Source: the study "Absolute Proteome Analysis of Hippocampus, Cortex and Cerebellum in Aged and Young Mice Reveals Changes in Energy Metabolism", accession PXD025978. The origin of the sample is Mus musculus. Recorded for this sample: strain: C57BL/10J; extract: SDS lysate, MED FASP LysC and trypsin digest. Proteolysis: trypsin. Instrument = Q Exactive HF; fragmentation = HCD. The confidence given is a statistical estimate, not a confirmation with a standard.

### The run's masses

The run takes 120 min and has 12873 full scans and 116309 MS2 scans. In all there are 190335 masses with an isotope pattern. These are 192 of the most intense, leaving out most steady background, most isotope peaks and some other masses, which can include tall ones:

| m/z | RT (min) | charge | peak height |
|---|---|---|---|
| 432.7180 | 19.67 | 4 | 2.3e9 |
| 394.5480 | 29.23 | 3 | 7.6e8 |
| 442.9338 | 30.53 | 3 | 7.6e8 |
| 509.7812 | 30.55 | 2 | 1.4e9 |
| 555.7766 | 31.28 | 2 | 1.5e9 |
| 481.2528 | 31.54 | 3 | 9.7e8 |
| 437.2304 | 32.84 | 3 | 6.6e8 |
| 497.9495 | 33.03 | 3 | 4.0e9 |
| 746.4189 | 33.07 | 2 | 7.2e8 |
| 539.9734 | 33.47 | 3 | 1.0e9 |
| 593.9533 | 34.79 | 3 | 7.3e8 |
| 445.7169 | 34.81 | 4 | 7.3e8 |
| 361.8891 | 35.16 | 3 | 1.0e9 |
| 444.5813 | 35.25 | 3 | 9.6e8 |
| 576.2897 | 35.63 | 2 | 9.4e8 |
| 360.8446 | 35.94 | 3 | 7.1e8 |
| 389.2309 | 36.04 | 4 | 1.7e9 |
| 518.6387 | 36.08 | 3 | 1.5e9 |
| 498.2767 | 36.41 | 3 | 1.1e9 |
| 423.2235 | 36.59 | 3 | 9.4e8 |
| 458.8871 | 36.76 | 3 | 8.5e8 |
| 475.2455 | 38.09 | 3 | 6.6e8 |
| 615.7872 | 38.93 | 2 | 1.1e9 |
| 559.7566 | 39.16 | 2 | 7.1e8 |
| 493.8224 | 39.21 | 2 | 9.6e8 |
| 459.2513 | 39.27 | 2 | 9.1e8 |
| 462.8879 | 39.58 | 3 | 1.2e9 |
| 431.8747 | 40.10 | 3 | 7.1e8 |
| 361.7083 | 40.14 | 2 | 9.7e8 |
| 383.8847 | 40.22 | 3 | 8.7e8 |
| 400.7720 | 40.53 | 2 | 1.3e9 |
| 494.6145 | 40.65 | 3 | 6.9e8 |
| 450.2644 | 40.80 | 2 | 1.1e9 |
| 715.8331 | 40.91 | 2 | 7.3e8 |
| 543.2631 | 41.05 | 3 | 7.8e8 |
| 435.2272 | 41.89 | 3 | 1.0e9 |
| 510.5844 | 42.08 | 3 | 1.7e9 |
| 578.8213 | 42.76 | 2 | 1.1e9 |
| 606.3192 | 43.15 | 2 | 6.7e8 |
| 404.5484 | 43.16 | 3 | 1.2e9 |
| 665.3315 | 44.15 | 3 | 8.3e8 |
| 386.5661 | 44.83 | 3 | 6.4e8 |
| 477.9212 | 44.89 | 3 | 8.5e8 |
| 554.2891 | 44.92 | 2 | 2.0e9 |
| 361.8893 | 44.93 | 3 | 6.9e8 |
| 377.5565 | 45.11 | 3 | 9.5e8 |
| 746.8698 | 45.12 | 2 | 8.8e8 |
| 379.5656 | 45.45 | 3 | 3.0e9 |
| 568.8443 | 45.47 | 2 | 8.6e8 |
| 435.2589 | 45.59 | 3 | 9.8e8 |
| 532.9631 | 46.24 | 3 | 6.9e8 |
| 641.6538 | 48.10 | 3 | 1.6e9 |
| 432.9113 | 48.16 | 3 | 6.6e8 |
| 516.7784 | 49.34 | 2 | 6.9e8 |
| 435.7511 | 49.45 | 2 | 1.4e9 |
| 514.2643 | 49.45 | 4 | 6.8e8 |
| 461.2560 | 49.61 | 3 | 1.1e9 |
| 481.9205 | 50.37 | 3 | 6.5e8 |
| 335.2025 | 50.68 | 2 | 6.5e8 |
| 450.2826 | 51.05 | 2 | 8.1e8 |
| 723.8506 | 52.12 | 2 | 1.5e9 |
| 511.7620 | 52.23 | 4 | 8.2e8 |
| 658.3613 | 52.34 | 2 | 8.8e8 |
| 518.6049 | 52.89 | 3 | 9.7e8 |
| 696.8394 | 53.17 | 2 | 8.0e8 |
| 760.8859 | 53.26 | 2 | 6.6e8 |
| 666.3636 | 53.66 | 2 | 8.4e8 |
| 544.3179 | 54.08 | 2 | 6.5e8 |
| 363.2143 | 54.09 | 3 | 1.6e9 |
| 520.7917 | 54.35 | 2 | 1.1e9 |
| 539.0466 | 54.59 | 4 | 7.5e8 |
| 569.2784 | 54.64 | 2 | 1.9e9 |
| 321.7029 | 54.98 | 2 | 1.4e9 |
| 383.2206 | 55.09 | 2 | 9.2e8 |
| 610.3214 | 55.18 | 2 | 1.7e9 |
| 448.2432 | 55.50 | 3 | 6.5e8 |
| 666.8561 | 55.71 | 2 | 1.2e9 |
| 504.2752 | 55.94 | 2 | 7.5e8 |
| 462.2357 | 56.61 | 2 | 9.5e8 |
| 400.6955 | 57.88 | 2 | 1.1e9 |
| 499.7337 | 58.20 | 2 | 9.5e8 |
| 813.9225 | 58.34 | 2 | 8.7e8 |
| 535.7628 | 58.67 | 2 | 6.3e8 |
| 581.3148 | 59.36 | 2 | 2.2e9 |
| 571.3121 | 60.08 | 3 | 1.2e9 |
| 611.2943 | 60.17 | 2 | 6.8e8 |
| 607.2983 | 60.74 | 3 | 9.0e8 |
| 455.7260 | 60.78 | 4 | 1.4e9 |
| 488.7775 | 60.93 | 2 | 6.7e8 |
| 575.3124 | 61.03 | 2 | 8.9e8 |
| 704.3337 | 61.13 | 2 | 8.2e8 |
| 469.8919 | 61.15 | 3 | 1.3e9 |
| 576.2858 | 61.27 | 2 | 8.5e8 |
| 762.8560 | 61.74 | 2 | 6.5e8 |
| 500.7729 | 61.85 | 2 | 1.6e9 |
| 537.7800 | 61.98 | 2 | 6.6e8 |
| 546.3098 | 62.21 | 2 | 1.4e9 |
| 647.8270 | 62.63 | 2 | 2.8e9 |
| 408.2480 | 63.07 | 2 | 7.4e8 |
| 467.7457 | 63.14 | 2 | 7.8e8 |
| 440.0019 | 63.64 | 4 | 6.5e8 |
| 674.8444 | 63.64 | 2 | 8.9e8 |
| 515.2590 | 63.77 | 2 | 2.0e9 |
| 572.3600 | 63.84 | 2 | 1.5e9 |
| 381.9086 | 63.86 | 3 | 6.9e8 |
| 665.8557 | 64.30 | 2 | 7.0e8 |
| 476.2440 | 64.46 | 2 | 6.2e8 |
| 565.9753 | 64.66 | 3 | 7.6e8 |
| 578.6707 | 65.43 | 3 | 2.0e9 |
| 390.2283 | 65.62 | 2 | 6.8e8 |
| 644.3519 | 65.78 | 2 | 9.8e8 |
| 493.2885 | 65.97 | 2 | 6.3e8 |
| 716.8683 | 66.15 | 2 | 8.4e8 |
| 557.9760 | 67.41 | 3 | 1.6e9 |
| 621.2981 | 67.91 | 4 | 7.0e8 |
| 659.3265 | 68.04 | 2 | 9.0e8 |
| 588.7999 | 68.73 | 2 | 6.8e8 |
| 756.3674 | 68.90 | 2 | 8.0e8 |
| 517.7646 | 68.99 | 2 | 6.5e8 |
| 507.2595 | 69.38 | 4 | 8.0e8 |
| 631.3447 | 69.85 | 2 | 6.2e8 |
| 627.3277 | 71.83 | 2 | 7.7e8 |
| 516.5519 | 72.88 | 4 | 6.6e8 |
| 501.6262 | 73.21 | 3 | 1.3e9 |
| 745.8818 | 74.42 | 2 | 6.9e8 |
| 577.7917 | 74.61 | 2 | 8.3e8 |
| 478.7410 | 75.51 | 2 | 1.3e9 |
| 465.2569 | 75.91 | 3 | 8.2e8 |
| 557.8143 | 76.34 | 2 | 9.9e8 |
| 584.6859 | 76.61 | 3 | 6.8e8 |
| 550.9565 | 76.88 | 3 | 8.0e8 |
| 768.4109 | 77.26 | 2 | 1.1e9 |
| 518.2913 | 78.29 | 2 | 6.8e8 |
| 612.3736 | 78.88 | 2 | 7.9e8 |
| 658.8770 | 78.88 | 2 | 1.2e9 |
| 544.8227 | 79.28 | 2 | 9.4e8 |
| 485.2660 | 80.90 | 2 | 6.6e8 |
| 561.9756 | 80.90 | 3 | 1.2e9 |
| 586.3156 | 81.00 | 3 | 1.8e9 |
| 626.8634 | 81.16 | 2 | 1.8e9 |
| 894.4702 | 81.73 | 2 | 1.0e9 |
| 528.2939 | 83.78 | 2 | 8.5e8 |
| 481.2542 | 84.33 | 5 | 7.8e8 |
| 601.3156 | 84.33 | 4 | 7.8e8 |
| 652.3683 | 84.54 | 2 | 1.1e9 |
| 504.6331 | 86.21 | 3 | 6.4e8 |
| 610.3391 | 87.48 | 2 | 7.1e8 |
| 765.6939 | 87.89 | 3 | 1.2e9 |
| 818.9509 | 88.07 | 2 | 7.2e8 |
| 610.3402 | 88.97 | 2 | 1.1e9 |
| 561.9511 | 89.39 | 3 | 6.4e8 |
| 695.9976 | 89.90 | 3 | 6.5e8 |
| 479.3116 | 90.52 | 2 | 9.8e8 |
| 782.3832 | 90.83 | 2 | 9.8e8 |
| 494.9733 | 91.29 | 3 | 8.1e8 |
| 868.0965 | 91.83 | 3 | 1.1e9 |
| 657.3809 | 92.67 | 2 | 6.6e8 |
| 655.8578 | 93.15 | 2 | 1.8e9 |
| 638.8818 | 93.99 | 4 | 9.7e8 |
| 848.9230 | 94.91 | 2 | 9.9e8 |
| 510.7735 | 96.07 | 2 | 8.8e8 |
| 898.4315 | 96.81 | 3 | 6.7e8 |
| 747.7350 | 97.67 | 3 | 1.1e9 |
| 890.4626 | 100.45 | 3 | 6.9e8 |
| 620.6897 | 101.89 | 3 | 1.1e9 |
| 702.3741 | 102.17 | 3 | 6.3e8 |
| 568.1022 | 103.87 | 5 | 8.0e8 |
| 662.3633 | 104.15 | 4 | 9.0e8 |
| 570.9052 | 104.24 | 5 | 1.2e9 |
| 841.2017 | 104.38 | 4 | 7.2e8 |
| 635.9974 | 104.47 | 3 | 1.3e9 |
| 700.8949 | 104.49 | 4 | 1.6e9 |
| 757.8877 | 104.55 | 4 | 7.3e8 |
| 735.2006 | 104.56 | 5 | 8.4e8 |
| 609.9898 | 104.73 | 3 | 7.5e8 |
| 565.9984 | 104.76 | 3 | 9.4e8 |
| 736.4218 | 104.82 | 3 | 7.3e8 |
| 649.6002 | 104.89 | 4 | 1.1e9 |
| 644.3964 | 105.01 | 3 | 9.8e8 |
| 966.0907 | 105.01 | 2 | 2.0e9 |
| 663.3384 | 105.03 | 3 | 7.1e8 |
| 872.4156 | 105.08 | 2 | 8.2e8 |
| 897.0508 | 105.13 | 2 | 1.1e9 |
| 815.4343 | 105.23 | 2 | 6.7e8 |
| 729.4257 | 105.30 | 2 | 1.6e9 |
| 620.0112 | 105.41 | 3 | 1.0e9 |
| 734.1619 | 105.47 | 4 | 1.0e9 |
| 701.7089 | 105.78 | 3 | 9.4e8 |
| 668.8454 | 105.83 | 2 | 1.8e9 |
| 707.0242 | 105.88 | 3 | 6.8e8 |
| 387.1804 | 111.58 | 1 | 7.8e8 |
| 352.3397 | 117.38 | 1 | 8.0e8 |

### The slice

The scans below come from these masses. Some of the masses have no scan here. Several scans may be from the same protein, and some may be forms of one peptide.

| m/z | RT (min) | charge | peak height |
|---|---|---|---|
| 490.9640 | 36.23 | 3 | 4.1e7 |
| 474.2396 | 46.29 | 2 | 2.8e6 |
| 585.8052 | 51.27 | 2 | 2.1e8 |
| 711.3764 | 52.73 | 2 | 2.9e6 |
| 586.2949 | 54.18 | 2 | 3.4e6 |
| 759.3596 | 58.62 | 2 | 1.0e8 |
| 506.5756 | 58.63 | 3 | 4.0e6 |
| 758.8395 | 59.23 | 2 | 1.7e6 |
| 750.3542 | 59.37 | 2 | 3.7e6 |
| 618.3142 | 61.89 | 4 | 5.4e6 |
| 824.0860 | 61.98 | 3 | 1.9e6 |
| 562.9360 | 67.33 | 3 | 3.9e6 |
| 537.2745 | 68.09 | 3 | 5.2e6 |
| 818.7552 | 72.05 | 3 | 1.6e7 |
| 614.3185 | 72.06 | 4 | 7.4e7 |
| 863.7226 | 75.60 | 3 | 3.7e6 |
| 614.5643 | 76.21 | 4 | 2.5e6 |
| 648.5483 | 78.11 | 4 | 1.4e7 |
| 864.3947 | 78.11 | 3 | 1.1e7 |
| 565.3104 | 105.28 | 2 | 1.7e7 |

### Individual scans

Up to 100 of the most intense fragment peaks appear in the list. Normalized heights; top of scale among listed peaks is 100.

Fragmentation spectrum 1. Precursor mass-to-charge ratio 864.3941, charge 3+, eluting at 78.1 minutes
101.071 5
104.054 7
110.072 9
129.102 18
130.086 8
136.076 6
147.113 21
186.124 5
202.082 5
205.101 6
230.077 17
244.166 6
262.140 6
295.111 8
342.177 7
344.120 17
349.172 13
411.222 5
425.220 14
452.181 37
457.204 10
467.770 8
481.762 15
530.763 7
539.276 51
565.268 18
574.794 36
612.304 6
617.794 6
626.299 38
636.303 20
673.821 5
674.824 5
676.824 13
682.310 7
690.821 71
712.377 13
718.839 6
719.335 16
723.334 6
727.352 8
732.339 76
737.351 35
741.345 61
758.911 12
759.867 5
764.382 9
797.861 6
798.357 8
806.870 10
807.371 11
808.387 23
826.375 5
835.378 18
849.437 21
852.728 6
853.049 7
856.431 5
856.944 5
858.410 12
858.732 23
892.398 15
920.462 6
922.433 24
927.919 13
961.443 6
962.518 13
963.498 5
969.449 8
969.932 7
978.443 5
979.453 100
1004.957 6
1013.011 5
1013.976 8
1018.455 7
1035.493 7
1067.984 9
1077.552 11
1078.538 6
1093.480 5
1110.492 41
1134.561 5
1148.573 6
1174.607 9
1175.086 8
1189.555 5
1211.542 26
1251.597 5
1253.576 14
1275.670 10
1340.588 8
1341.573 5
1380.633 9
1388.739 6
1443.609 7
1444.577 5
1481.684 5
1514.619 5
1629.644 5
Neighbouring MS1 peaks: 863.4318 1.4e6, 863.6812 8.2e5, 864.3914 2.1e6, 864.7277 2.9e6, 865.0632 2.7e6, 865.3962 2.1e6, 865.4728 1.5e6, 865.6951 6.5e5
Candidates: {"DNNLVRHLDACETMGNATAICSDK": "99%"}
Protein: Plasma membrane calcium-transporting ATPase 2 (Atp2b2, Q9R0K7) (or a close relative)
Peak assignments: y10 (979.45); b13-H2O^2 (732.34); b12^2 (690.82); b13^2 (741.35); b9^2 (539.28); y11 (1110.49); b11^2 (626.30); y4 (452.18); b10^2 (574.79); y7 (737.35); y12 (1211.54); y9 (922.43); y8 (808.39); b7 (849.44); y1 (147.11); y6 (636.30); y5 (565.27); y1-H2O (129.10); b15^2 (835.38); b2 (230.08); b3 (344.12); y7-H2O (719.34); b16^2 (892.40); b8^2 (481.76); b7^2 (425.22); b6 (712.38); y3 (349.17); b8 (962.52); b17^2 (927.92); b14^2+i (807.37); b9 (1077.55); b4 (457.20); b14^2 (806.87); b12 (1380.63); y20^2 (1067.98); immonium H (110.07); y1-NH3 (130.09); b14-NH3^2 (798.36); y13 (1340.59); b18-NH3^2 (969.93); b12-NH3^2 (682.31); b9-NH3^2 (530.76); y19^2 (1018.46); int. NNL (342.18); immonium M (104.05); y10-H2O (961.44); b10 (1148.57); b14-H2O^2 (797.86); y2 (262.14); b19-H2O^2 (1004.96); y16 (1629.64); y15 (1514.62); b18^2 (978.44); b11 (1251.60); a2 (202.08); b13 (1481.68); b15-H2O^2 (826.38)

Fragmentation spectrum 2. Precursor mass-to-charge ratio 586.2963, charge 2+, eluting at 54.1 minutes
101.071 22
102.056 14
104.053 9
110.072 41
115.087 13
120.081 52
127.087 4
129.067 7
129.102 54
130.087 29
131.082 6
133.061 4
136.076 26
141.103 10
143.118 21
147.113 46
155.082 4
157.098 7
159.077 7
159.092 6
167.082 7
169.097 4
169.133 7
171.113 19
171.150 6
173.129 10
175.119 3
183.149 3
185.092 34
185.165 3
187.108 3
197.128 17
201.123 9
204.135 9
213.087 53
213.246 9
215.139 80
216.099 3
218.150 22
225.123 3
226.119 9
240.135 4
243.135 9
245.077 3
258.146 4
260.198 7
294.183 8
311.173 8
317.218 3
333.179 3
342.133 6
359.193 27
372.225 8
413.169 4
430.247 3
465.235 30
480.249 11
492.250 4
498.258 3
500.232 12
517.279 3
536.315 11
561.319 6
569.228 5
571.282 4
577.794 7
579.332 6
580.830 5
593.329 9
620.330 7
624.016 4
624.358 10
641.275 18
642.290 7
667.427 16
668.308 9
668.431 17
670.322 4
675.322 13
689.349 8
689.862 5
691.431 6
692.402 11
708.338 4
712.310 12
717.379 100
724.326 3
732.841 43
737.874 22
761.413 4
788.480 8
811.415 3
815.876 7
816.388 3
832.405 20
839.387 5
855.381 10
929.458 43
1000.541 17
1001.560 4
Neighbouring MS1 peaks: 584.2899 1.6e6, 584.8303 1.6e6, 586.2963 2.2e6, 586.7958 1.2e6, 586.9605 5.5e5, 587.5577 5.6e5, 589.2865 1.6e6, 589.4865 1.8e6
Candidates: {"EIPDPSSIN(deam)AK": "99%"}
Protein: Plasma membrane calcium-transporting ATPase 2 (Atp2b2, Q9R0K7)
Peak assignments: y7 (717.38); a2 (215.14); y1-H2O (129.10); y1 (147.11); y9 (929.46); y9^2 (465.24); y1-NH3 (130.09); y7^2 (359.19); y2 (218.15); y8 (832.41); a1 (102.06); int. PSSIN(deam) (500.23); y2-NH3 (201.12); b2 (243.14); y6 (620.33); y5-H2O^2 (258.15); y3 (333.18); b2-H2O (225.12)

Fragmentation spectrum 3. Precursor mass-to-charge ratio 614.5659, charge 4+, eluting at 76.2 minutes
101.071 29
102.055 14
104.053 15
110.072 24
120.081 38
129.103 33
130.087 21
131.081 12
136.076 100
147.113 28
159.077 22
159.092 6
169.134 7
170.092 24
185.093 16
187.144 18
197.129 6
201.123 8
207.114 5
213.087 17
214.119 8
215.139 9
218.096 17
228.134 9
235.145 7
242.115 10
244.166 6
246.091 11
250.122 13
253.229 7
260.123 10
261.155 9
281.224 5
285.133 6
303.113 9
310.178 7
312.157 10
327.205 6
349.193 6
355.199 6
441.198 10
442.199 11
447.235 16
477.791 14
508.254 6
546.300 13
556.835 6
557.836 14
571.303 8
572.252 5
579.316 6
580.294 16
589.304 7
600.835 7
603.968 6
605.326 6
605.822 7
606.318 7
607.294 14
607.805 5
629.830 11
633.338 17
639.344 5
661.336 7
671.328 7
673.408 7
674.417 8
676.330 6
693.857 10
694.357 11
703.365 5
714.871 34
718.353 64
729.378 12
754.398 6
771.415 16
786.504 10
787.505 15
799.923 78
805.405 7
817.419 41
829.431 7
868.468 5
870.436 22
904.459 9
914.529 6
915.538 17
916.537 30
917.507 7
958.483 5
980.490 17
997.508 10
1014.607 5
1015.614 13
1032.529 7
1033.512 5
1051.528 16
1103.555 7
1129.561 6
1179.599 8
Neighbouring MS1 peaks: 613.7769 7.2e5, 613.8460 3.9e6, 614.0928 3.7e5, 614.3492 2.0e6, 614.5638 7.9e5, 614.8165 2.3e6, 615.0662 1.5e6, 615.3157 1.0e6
Candidates: {"TGTLTTN(deam)RMTVVQAYVGDVHYK": "55%", "TGTLTTNRMTVVQAYVGDVHYK picked at isotope +1": "25%", "TGTLTTNR(cit)MTVVQAYVGDVHYK": "10%"}
Protein: Plasma membrane calcium-transporting ATPase 2 (Atp2b2, Q9R0K7)
Peak assignments under the best match: immonium Y (136.08); y6 (718.35); y7 (817.42); y1-H2O (129.10); immonium Q (101.07); y1 (147.11); immonium H (110.07); b2 (159.08); y1-NH3 (130.09); y8 (980.49); b11-H2O^2 (580.29); y3 (447.24); y9 (1051.53); immonium M (104.05); y4 (546.30); b14-H2O^2 (729.38); a2 (131.08); b12-H2O^2 (629.83); b13-NH3^2 (694.36); b3-H2O (242.12); b13-H2O^2 (693.86); b3 (260.12); y10 (1179.60); y5 (661.34); y2 (310.18); y14^2 (805.41); b11^2 (589.30); b4-H2O (355.20); int. VVQ (327.21); y9-H2O (1033.51)

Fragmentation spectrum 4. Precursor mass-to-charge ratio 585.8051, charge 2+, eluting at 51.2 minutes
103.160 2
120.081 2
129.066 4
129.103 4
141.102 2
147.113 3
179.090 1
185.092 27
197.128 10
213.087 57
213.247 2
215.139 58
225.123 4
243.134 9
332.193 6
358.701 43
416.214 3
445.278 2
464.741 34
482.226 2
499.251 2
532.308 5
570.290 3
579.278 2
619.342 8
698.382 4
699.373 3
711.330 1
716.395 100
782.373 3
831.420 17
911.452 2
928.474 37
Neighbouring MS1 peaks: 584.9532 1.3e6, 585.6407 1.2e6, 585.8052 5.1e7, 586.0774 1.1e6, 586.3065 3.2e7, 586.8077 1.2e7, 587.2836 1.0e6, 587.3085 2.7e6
Relative to scan 2, the neutral mass is about 0.98 Da lighter. Shared peaks include that scan's b2 and y1. Moved by the same mass, divided by the ion's charge: scan 2's y3 to 332.19, y6 to 619.34, y7 to 716.40, y7^2 to 358.70, y8 to 831.42.
Candidates: {"EIPDPSSINAK": "99%"}
Protein: Plasma membrane calcium-transporting ATPase 2 (Atp2b2, Q9R0K7)
Peak assignments: y7 (716.40); a2 (215.14); int. PD (213.09); y7^2 (358.70); y9 (928.47); y9^2 (464.74); int. PS (185.09); y8 (831.42); b2 (243.13); y6 (619.34); y3 (332.19); y5 (532.31); y7-H2O (698.38); b2-H2O (225.12); y1-H2O (129.10); y8^2 (416.21); y1 (147.11); int. PSSINA (570.29); y7-NH3 (699.37); y9-NH3 (911.45); y4 (445.28); int. PSSIN (499.25)

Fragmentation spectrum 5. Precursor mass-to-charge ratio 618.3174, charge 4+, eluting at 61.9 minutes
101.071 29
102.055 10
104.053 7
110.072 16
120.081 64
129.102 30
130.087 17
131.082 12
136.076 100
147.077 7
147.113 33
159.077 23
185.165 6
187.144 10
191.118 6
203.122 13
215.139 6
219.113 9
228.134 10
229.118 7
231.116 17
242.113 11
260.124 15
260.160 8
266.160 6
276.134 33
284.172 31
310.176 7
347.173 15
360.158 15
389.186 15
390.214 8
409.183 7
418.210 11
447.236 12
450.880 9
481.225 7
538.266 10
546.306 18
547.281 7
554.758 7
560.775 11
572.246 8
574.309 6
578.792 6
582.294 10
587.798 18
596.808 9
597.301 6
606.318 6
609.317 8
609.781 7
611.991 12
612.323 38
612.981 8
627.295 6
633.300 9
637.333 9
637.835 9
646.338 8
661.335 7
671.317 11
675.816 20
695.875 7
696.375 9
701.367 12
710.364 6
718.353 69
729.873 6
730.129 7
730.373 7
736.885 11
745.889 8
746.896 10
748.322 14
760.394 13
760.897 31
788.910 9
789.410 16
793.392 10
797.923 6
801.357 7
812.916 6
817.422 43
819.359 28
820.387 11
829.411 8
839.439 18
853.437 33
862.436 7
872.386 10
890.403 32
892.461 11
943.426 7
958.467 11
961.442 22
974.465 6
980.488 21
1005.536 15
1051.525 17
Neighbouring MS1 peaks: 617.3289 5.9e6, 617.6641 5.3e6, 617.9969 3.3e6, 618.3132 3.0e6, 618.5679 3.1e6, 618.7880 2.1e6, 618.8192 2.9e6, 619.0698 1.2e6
Candidates: {"TGTLTTNRM(ox)TVVQAYVGDVHYK": "99%"}
Protein: Plasma membrane calcium-transporting ATPase 2 (Atp2b2, Q9R0K7)
Peak assignments: immonium Y (136.08); y6 (718.35); y7 (817.42); y1 (147.11); y1-H2O (129.10); immonium Q (101.07); b2 (159.08); y8 (980.49); y4 (546.31); b11-H2O^2 (587.80); y1-NH3 (130.09); y9 (1051.53); immonium H (110.07); b3 (260.12); y3 (447.24); a2 (131.08); b13-H2O^2 (701.37); b14-H2O^2 (736.89); b3-H2O (242.11); b10-H2O^2 (538.27); b12-NH3^2 (637.84); b11^2 (596.81); b12-H2O^2 (637.33); b14^2 (745.89); b12^2 (646.34); y2 (310.18); immonium M (104.05); int. GDVH (409.18); y5 (661.34); y2-NH3^2 (147.08); b13^2 (710.36); b9-H2O (974.47)

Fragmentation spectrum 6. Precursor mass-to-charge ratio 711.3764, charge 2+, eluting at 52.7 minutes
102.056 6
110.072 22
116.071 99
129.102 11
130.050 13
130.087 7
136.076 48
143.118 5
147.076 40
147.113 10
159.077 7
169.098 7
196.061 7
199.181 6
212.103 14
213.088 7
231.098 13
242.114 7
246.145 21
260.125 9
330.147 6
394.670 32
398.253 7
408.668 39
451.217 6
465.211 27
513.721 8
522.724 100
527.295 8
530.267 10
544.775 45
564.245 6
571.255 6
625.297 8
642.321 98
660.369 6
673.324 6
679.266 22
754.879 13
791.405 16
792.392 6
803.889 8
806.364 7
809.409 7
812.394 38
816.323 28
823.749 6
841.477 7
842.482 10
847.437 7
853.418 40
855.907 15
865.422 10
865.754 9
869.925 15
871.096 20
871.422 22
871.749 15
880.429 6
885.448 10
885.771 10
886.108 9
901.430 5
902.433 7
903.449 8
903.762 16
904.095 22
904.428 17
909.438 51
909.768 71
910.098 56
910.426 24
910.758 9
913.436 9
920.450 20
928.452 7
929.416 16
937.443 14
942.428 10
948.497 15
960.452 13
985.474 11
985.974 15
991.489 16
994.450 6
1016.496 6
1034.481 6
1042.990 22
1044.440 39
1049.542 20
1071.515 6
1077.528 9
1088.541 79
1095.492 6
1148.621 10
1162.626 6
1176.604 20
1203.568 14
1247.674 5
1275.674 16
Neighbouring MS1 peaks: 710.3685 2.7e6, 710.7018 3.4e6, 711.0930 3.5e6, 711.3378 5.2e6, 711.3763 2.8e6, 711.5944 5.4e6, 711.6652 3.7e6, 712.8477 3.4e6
Candidates: {"TGTLTTNRMTVVQ": "90%"}
Protein: Plasma membrane calcium-transporting ATPase 2 (Atp2b2, Q9R0K7)
Peak assignments: y1 (147.08); y2 (246.15); y9 (1049.54); b11 (1176.60); b12 (1275.67); y8 (948.50); y1-NH3 (130.05); b10-H2O^2 (530.27); b10 (1077.53); b3 (260.13); b3-H2O (242.11); b2 (159.08); y10 (1162.63); a12 (1247.67)

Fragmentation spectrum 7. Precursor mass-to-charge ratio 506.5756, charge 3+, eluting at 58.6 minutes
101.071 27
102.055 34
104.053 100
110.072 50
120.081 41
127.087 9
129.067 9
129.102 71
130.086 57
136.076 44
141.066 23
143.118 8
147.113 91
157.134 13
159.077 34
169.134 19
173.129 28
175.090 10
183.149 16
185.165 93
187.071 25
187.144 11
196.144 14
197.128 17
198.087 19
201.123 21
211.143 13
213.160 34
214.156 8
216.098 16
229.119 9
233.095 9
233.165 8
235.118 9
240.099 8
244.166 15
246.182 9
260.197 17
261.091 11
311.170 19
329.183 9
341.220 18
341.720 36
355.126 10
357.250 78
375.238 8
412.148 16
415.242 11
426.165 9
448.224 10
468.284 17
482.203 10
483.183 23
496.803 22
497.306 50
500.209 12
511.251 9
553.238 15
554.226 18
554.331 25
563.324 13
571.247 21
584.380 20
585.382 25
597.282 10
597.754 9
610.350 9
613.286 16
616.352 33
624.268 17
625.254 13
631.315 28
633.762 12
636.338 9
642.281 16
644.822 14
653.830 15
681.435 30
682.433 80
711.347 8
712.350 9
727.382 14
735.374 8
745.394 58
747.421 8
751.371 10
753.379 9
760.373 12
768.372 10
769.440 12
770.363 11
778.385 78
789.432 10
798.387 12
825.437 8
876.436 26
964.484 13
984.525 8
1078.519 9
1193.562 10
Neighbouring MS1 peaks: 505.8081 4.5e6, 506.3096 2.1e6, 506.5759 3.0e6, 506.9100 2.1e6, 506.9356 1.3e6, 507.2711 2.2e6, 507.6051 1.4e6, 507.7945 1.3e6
Candidates: {"QQDGAAAMEMQPLK": "99%"}
Protein: Plasma membrane calcium-transporting ATPase 2 (Atp2b2, Q9R0K7)
Peak assignments: immonium M (104.05); y1 (147.11); y3 (357.25); y1-H2O (129.10); y6 (745.39); y1-NH3 (130.09); immonium E (102.06); y5 (616.35); a1 (101.07); y7 (876.44); b5-NH3 (483.18); b6 (571.25); b6-NH3 (554.23); y2 (260.20); b7-H2O (624.27); y4-NH3 (468.28); b7 (642.28); b4-NH3 (412.15); b6-H2O (553.24); y6-H2O (727.38); b7-NH3 (625.25); b5 (500.21); b3-NH3 (355.13); b5-H2O (482.20); b2-NH3 (240.10)

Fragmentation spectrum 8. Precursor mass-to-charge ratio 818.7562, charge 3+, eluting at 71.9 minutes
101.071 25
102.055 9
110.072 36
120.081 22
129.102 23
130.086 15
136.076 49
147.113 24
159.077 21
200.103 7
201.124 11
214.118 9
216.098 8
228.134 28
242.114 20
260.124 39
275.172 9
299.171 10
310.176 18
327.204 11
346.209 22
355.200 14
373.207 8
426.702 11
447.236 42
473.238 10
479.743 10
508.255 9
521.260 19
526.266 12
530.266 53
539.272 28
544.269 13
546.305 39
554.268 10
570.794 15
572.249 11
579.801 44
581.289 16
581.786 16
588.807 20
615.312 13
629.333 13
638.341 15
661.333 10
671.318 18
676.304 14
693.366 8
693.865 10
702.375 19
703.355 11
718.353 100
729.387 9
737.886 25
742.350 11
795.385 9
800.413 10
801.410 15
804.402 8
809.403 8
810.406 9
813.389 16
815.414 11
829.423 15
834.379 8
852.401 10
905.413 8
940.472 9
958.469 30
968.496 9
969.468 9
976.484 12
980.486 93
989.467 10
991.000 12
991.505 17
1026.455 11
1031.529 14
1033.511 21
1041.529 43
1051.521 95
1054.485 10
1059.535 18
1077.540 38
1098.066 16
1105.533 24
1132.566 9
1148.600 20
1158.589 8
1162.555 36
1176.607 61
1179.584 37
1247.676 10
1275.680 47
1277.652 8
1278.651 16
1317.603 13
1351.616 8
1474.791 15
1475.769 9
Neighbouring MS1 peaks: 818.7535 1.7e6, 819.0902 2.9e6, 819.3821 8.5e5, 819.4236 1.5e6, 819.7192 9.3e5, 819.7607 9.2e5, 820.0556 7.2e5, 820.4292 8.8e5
Compared with scan 5, the neutral mass is about 15.99 Da lighter. Recurring here: that scan's y1, y2, y3, y4, y5, y6, y8 and y9. Shifted by that mass, divided by the ion's charge: that scan's b11^2 to 588.81, b12^2 to 638.34, b13^2 to 702.38, b14^2 to 737.89.
Candidates: {"TGTLTTNRMTVVQAYVGDVHYK": "99%"}
Protein: Plasma membrane calcium-transporting ATPase 2 (Atp2b2, Q9R0K7)
Peak assignments: y6 (718.35); y9 (1051.52); y8 (980.49); b11 (1176.61); b10-H2O^2 (530.27); immonium Y (136.08); b12 (1275.68); b11-H2O^2 (579.80); y18^2 (1041.53); y3 (447.24); b3 (260.12); y4 (546.31); b10 (1077.54); y10 (1179.58); immonium H (110.07); y10-NH3 (1162.56); b9-H2O (958.47); b10^2 (539.27); int. VQ (228.13); immonium Q (101.07); b14^2 (737.89); y1 (147.11); y1-H2O (129.10); y9-H2O (1033.51); b2 (159.08); b11^2 (588.81); b3-H2O (242.11); y20^2 (1148.60); b13^2 (702.38); y2 (310.18); b10-H2O (1059.54); y17^2+i (991.51); y11 (1278.65); y10-NH3^2 (581.79); y19^2 (1098.07); y10-H2O^2 (581.29); b12^2 (638.34); y1-NH3 (130.09); b4-H2O (355.20); b12-H2O^2 (629.33); b9 (976.48); y17^2 (991.00); y9^2 (526.27); int. TV (201.12); int. VVQ (327.20); int. VQA (299.17); b13-NH3^2 (693.87); a12 (1247.68); y5 (661.33); b9-H2O^2 (479.74); y16^2 (940.47); b15-H2O^2 (810.41); b13-H2O^2 (693.37); b11-H2O (1158.59); int. TN (216.10); b4 (373.21); int. QA (200.10)

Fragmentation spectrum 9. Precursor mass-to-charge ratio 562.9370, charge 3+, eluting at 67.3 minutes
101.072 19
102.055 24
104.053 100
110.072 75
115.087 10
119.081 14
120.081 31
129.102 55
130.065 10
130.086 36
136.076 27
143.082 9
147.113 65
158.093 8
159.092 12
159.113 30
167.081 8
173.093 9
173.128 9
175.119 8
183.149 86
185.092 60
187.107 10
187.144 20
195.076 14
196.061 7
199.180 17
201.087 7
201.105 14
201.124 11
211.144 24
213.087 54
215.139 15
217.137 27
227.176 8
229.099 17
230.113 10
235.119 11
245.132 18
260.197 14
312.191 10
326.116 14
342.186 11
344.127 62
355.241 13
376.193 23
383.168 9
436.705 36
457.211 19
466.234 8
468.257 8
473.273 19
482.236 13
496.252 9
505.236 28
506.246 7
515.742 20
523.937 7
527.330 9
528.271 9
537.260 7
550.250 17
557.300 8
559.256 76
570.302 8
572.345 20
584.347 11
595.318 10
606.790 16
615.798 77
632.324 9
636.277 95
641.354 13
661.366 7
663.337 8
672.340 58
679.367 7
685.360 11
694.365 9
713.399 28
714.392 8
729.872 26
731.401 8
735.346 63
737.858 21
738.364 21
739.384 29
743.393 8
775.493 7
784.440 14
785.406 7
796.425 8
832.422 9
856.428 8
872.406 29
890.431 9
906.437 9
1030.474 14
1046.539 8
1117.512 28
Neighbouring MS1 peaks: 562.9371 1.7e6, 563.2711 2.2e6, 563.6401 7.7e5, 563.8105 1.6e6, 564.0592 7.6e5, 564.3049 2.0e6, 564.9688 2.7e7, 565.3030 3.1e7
Candidates: {"DPMLLSGTHVMEGSGR": "99%"}
Protein: Plasma membrane calcium-transporting ATPase 2 (Atp2b2, Q9R0K7) (or a close relative)
Peak assignments: immonium M (104.05); y6 (636.28); y12^2 (615.80); y11^2 (559.26); immonium H (110.07); y7 (735.35); b3 (344.13); a2 (185.09); y13^2 (672.34); b2 (213.09); y8^2 (436.71); y8 (872.41); y11 (1117.51); y5 (505.24); int. ML-CO (217.14); immonium E (102.06); y4 (376.19); y14^2+i (738.36); y14^2 (737.86); y10^2 (515.74); b4 (457.21); int. ML (245.13); int. LL-CO (199.18); y11-H2O^2 (550.25); int. PM (229.10); y12-H2O^2 (606.79); int. PM-CO (201.11); b2-H2O (195.08); b3-H2O (326.12); y10 (1030.47); int. LS (201.12); int. PML (342.19); int. LS-CO (173.13); int. SGTH (383.17); y1 (175.12); y13-H2O^2 (663.34); int. LL (227.18); b5 (570.30); y1-NH3 (158.09)

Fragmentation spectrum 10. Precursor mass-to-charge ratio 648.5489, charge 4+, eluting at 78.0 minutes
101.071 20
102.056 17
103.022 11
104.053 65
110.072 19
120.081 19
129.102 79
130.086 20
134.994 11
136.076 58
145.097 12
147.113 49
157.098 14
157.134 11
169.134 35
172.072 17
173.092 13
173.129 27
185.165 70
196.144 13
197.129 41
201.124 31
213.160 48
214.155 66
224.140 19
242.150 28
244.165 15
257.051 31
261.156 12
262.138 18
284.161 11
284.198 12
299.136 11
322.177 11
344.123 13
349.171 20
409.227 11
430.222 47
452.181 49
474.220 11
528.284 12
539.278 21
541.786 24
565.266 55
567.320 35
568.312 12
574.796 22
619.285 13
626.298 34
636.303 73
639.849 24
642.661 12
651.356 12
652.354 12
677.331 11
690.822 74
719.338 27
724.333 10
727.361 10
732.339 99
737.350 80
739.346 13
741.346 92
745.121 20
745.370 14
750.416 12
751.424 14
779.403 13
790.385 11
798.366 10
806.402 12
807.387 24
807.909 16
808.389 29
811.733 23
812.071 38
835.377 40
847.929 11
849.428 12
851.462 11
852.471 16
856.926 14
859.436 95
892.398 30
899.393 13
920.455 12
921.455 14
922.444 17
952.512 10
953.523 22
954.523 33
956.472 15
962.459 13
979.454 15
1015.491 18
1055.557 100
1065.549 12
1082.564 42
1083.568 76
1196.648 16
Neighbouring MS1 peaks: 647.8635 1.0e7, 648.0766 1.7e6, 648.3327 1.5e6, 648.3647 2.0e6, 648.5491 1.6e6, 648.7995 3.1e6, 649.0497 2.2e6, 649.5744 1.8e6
Same neutral mass as scan 1, in a different charge state and at about the same time. Recurring here: that scan's y2, y3, y4, y5, y6, y7, y8 and y10.
Candidates: {"DNNLVRHLDACETMGNATAICSDK": "99%"}
Protein: Plasma membrane calcium-transporting ATPase 2 (Atp2b2, Q9R0K7) (or a close relative)
Peak assignments: b13-H2O^2 (732.34); b13^2 (741.35); y7 (737.35); y1-H2O (129.10); b12^2 (690.82); y6 (636.30); immonium M (104.05); y5 (565.27); y4 (452.18); y1 (147.11); b15^2 (835.38); b11^2 (626.30); b16^2 (892.40); y8 (808.39); y7-H2O (719.34); b10^2 (574.80); b9^2 (539.28); y3 (349.17); y1-NH3 (130.09); immonium H (110.07); y2 (262.14); immonium E (102.06); y10 (979.45); y6-NH3 (619.29); b3 (344.12); b7 (849.43); y8-H2O (790.39)

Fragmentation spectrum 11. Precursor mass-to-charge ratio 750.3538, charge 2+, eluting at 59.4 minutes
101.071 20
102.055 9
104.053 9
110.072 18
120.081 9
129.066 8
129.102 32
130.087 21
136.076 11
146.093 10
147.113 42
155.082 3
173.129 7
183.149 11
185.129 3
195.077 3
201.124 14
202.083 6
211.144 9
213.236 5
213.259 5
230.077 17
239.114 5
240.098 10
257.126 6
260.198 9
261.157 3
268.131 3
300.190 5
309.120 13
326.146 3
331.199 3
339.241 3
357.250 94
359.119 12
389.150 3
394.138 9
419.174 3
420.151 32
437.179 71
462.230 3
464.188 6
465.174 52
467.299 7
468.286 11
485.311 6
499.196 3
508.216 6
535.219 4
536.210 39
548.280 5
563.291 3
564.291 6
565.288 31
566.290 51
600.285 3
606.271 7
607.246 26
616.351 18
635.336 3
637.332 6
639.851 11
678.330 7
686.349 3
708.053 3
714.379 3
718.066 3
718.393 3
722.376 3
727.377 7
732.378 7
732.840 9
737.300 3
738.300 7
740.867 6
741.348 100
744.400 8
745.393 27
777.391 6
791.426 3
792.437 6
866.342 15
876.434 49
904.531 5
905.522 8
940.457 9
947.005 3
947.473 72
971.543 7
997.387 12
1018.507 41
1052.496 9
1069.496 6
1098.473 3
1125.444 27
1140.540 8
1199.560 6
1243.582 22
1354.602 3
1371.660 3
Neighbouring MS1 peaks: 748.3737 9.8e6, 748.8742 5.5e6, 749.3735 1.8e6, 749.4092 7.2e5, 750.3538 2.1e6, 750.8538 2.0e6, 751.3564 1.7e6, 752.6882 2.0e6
Against scan 7, this peptide measures about 18.01 Da lighter. The peaks in common include that scan's y1, y2, y3, y5, y6 and y7.
Candidates: {"QQD(-h2o)GAAAMEMQPLK": "90%"}
Protein: Plasma membrane calcium-transporting ATPase 2 (Atp2b2, Q9R0K7)
Peak assignments: prec-H2O^2 (741.35); y3 (357.25); y8 (947.47); b5-NH3 (465.17); y7 (876.43); y1 (147.11); y9 (1018.51); b6-NH3 (536.21); y1-H2O (129.10); b11-H2O (1125.44); y6 (745.39); b7-NH3 (607.25); y12 (1243.58); y1-NH3 (130.09); a1 (101.07); y5 (616.35); b9-H2O (866.34); b10-H2O (997.39); int. PL-CO (183.15); y4-NH3 (468.29); b2-NH3 (240.10); immonium M (104.05); immonium E (102.06); int. PL (211.14); y2 (260.20); b4-NH3 (394.14); int. GA (129.07); b7-H2O (606.27); y4-H2O (467.30); y6-H2O (727.38); b2 (257.13); y4 (485.31); b5-H2O (464.19); b2-H2O (239.11); y3-H2O (339.24); y13 (1371.66); a3 (326.15); b8-H2O (737.30); y13-NH3 (1354.60); int. EMQ (389.15)

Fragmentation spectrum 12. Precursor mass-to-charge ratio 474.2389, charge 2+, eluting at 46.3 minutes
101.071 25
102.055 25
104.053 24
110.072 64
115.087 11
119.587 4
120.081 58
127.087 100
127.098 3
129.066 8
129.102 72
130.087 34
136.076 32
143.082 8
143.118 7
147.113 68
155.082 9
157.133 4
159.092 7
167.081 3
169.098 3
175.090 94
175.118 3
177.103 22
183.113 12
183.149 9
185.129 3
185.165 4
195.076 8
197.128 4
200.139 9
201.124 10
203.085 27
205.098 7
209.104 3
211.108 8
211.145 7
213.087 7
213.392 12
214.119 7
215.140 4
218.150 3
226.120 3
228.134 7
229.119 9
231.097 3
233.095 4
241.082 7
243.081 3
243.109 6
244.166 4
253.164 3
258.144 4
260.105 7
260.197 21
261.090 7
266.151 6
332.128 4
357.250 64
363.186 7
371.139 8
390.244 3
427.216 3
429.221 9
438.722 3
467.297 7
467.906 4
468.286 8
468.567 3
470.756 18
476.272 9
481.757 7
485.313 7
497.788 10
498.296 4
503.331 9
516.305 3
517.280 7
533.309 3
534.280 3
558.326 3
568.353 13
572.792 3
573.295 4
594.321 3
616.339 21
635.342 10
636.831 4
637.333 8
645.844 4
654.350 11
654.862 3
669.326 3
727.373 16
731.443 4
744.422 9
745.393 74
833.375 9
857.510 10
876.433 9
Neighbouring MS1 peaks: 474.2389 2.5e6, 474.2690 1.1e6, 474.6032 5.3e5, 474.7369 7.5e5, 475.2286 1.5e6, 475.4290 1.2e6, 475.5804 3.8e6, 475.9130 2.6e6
Compared with scan 7, this peptide measures about 570.24 Da lighter. Recurring here: scan 7's y1, y2, y3, y6 and y7.
Candidates: {"AMEMQPLK": "99%"}
Protein: Plasma membrane calcium-transporting ATPase 2 (Atp2b2, Q9R0K7) (or a close relative)
Peak assignments: a2 (175.09); y6 (745.39); y1-H2O (129.10); y1 (147.11); y3 (357.25); y1-NH3 (130.09); b2 (203.09); immonium Q (101.07); immonium E (102.06); immonium M (104.05); y2 (260.20); y7 (876.43); y4-NH3 (468.29); y4 (485.31); y4-H2O (467.30); b3 (332.13); y7^2 (438.72)

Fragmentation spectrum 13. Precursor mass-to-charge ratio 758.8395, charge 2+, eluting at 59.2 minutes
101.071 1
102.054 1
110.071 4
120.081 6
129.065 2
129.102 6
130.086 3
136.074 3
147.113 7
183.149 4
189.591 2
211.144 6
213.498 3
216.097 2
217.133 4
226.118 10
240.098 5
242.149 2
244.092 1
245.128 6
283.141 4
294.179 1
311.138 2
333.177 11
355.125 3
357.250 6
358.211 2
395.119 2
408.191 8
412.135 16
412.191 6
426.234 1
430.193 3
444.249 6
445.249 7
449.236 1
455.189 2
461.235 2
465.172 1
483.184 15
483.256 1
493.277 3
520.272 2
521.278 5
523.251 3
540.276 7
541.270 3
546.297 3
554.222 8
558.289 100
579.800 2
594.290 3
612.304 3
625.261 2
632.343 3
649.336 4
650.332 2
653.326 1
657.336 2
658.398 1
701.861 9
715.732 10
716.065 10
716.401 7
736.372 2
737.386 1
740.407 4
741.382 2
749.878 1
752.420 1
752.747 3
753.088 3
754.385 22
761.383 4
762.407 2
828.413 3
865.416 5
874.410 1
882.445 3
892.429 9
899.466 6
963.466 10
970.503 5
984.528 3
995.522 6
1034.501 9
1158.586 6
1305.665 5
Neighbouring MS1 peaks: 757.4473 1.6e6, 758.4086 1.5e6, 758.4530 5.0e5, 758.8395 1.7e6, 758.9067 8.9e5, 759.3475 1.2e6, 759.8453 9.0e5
Candidates: {"(pyro)-QQDGAAAMEM(ox)QPLK": "90%"}
Protein: Plasma membrane calcium-transporting ATPase 2 (Atp2b2, Q9R0K7)
Peak assignments: b5 (483.18); y8 (963.47); y9 (1034.50); y7 (892.43); b6 (554.22); y1 (147.11); y3 (357.25); y8-CH4SO (899.47); y1-H2O (129.10); y9-CH4SO (970.50); b2 (240.10); y6 (761.38); y1-NH3 (130.09); b3 (355.13); y5 (632.34); b7 (625.26); b4-NH3 (395.12); a5 (455.19); immonium Q (101.07); b5-H2O (465.17); y7-H2O (874.41); immonium E (102.05)

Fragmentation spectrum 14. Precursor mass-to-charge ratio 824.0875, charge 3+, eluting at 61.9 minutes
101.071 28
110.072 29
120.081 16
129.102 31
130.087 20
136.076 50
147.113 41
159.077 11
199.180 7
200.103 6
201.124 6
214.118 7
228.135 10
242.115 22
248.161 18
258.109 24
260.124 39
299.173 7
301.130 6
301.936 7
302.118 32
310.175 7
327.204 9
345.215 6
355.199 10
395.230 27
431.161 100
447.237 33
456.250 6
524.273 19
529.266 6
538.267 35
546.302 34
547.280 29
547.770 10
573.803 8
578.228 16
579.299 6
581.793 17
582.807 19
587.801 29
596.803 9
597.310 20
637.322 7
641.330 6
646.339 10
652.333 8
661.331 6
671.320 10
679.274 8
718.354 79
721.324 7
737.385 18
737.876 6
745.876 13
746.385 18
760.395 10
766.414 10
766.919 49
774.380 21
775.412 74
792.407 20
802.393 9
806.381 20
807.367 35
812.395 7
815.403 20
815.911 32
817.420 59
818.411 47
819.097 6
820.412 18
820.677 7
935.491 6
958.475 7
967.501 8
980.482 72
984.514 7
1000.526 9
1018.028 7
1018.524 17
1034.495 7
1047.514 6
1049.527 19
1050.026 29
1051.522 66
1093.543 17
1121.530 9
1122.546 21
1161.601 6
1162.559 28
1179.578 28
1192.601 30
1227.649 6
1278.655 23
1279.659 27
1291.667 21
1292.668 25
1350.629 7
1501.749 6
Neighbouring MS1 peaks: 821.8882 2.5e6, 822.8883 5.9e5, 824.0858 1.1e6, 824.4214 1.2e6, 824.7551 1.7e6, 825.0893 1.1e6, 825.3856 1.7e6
Same neutral mass as scan 5, in a different charge state and at about the same time. The peaks in common include that scan's y2, y3, y4, y5, y6, y7, y8 and y9.
Candidates: {"TGTLTTNRM(ox)TVVQAYVGDVHYK": "99%"}
Protein: Plasma membrane calcium-transporting ATPase 2 (Atp2b2, Q9R0K7)
Peak assignments: y6 (718.35); y8 (980.48); y9 (1051.52); y7 (817.42); immonium Y (136.08); prec-NH3^3 (818.41); y1 (147.11); b3 (260.12); b10-H2O^2 (538.27); y4 (546.30); y3 (447.24); y1-H2O (129.10); b11 (1192.60); b11-H2O^2 (587.80); immonium H (110.07); y18^2+i (1050.03); y10 (1179.58); immonium Q (101.07); b21^2 (1162.56); y11+i (1279.66); b12+i (1292.67); y11 (1278.66); b3-H2O (242.12); b12 (1291.67); y1-NH3 (130.09); y18^2 (1049.53); b10 (1093.54); b14^2 (745.88); b2 (159.08); b12^2 (646.34); b4-H2O (355.20); int. VQ (228.14); int. VVQ (327.20); b11^2 (596.80); y2 (310.18); y9-NH3 (1034.50); int. VQA (299.17); int. TV (201.12); y5 (661.33); int. QA (200.10); b5-H2O (456.25); int. HY (301.13)

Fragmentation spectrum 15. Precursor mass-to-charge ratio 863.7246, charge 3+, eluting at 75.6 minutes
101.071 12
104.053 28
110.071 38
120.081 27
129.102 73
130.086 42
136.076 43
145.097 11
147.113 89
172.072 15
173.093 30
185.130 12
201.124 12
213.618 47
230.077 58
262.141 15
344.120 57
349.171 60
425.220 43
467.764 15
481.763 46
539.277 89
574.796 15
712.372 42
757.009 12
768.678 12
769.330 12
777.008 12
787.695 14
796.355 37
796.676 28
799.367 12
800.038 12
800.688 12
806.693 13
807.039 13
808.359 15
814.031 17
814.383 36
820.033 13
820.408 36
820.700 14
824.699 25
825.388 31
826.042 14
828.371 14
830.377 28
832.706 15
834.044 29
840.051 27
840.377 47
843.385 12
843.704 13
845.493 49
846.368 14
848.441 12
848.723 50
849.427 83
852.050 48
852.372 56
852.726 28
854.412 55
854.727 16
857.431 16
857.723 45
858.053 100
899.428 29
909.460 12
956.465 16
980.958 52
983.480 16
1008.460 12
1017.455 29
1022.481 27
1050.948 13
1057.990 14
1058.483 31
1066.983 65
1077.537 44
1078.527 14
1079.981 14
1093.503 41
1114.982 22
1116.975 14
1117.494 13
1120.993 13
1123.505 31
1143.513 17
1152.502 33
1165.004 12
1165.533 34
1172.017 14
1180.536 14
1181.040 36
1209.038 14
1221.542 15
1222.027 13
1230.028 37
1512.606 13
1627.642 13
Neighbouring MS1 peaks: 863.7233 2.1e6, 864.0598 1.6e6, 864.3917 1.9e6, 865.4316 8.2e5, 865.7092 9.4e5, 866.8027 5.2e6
Against scan 1, this peptide measures about 2.01 Da lighter. Recurring here: that scan's b7^2, b8^2, b9, b9^2, b10^2, y1, y2 and y3. Moved by the same mass, divided by the ion's charge: that scan's y15 to 1512.61, y16 to 1627.64, y19^2 to 1017.46, y20^2 to 1066.98.
Candidates: {"DNNLVRHLDACETM(ox)GNAT(-h2o)AICSDK": "55%", "DNNLVRHLDACET(-h2o)M(ox)GNATAICSDK": "20%", "DNNLVRHLDACE(-h2o)TM(ox)GNATAICSDK": "10%", "another sequence or form": "15%"}
Protein: Plasma membrane calcium-transporting ATPase 2 (Atp2b2, Q9R0K7) (or a close relative), if the peptide is right
Peak assignments under the best match: prec-NH3^3 (858.05); b9^2 (539.28); y1 (147.11); b7 (849.43); y1-H2O (129.10); y20^2 (1066.98); y3 (349.17); b2 (230.08); b3 (344.12); b8^2 (481.76); prec-H2O^3 (857.72); b9 (1077.54); b7^2 (425.22); b6 (712.37); y1-NH3 (130.09); immonium H (110.07); y22^2+i (1181.04); y20-NH3^2 (1058.48); y21^2 (1123.51); y19^2 (1017.46); immonium M (104.05); int. GN (172.07); b10^2 (574.80); y2 (262.14); y20-H2O^2 (1057.99); y22-NH3^2 (1172.02); y22^2 (1180.54); b21^2 (1120.99); y15 (1512.61); b23^2 (1222.03); y16 (1627.64); b15^2 (843.39); int. AI (185.13)

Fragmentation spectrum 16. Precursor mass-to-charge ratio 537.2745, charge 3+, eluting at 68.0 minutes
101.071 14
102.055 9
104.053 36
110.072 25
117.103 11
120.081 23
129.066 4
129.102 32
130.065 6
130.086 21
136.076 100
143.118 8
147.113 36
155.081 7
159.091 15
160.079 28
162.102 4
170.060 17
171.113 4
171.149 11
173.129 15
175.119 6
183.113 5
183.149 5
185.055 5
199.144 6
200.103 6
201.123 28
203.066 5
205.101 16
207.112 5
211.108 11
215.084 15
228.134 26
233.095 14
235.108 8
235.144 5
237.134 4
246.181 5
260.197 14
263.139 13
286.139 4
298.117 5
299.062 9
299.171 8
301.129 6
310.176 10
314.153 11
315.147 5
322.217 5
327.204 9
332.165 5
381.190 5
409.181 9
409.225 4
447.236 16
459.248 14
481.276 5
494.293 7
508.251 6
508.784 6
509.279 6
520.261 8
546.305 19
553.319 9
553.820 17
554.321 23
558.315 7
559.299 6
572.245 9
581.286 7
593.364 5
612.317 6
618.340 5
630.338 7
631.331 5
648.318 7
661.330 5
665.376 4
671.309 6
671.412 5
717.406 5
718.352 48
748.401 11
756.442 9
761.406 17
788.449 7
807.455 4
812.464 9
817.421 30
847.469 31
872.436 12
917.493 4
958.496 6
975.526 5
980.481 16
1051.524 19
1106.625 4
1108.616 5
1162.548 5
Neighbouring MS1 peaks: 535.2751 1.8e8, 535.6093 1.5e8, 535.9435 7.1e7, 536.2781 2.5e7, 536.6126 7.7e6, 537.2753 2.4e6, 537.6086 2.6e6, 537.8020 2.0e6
Against scan 8, the neutral mass is about 844.45 Da lighter. Recurring here: scan 8's y1, y2, y3, y4, y5, y6, y8 and y9. Shifted by that mass: that scan's b10 to 233.10 (b2 here), b11 to 332.17 (b3 here).
Candidates: {"MTVVQAYVGDVHYK": "99%"}
Protein: Plasma membrane calcium-transporting ATPase 2 (Atp2b2, Q9R0K7)
Peak assignments: immonium Y (136.08); y6 (718.35); y1 (147.11); immonium M (104.05); y1-H2O (129.10); y7 (817.42); immonium H (110.07); y1-NH3 (130.09); y9 (1051.52); y4 (546.31); y3 (447.24); y8 (980.48); a2 (205.10); b2-H2O (215.08); immonium Q (101.07); b2 (233.10); b3-H2O (314.15); y2 (310.18); int. VVQ (327.20); int. GDVH (409.18); int. VQA (299.17); y10-H2O^2 (581.29); b6-H2O (612.32); y5 (661.33); y10-NH3 (1162.55); b3 (332.17)

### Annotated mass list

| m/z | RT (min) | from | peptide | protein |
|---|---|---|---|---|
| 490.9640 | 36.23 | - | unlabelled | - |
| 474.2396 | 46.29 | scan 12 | AMEMQPLK | Atp2b2 (or a close relative) |
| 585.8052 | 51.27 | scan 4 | EIPDPSSINAK | Atp2b2 |
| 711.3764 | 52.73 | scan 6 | TGTLTTNRMTVVQ | Atp2b2 |
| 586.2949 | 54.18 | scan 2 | EIPDPSSIN(deam)AK | Atp2b2 |
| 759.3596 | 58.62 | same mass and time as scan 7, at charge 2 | QQDGAAAMEMQPLK | Atp2b2 |
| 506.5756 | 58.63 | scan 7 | QQDGAAAMEMQPLK | Atp2b2 |
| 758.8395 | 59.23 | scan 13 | (pyro)-QQDGAAAMEM(ox)QPLK | Atp2b2 |
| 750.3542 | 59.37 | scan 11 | QQD(-h2o)GAAAMEMQPLK | Atp2b2 |
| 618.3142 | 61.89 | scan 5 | TGTLTTNRM(ox)TVVQAYVGDVHYK | Atp2b2 |
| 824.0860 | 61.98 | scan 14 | TGTLTTNRM(ox)TVVQAYVGDVHYK | Atp2b2 |
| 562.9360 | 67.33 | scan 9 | DPMLLSGTHVMEGSGR | Atp2b2 (or a close relative) |
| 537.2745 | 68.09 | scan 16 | MTVVQAYVGDVHYK | Atp2b2 |
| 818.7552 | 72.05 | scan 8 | TGTLTTNRMTVVQAYVGDVHYK | Atp2b2 |
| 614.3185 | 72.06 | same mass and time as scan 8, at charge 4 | TGTLTTNRMTVVQAYVGDVHYK | Atp2b2 |
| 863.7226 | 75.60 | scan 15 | DNNLVRHLDACETM(ox)GNAT(-h2o)AICSDK (uncertain) | Atp2b2 (or a close relative), if the peptide is right |
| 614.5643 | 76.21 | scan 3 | TGTLTTN(deam)RMTVVQAYVGDVHYK (modification uncertain) | Atp2b2 |
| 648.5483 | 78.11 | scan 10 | DNNLVRHLDACETMGNATAICSDK | Atp2b2 (or a close relative) |
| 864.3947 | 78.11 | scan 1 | DNNLVRHLDACETMGNATAICSDK | Atp2b2 (or a close relative) |
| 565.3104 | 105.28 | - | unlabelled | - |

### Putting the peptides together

- Scans 1, 2, 3, 4, 5, 6, 7, 8, 9, 10, 11, 12, 13, 14 and 16: 8 peptides of Plasma membrane calcium-transporting ATPase 2 (Atp2b2, Q9R0K7). These scans cover residues 255-270, 305-318 and 432-488 of its 1198 residues. 3 of the peptides could also come from a close relative. Scan 15 may belong here too.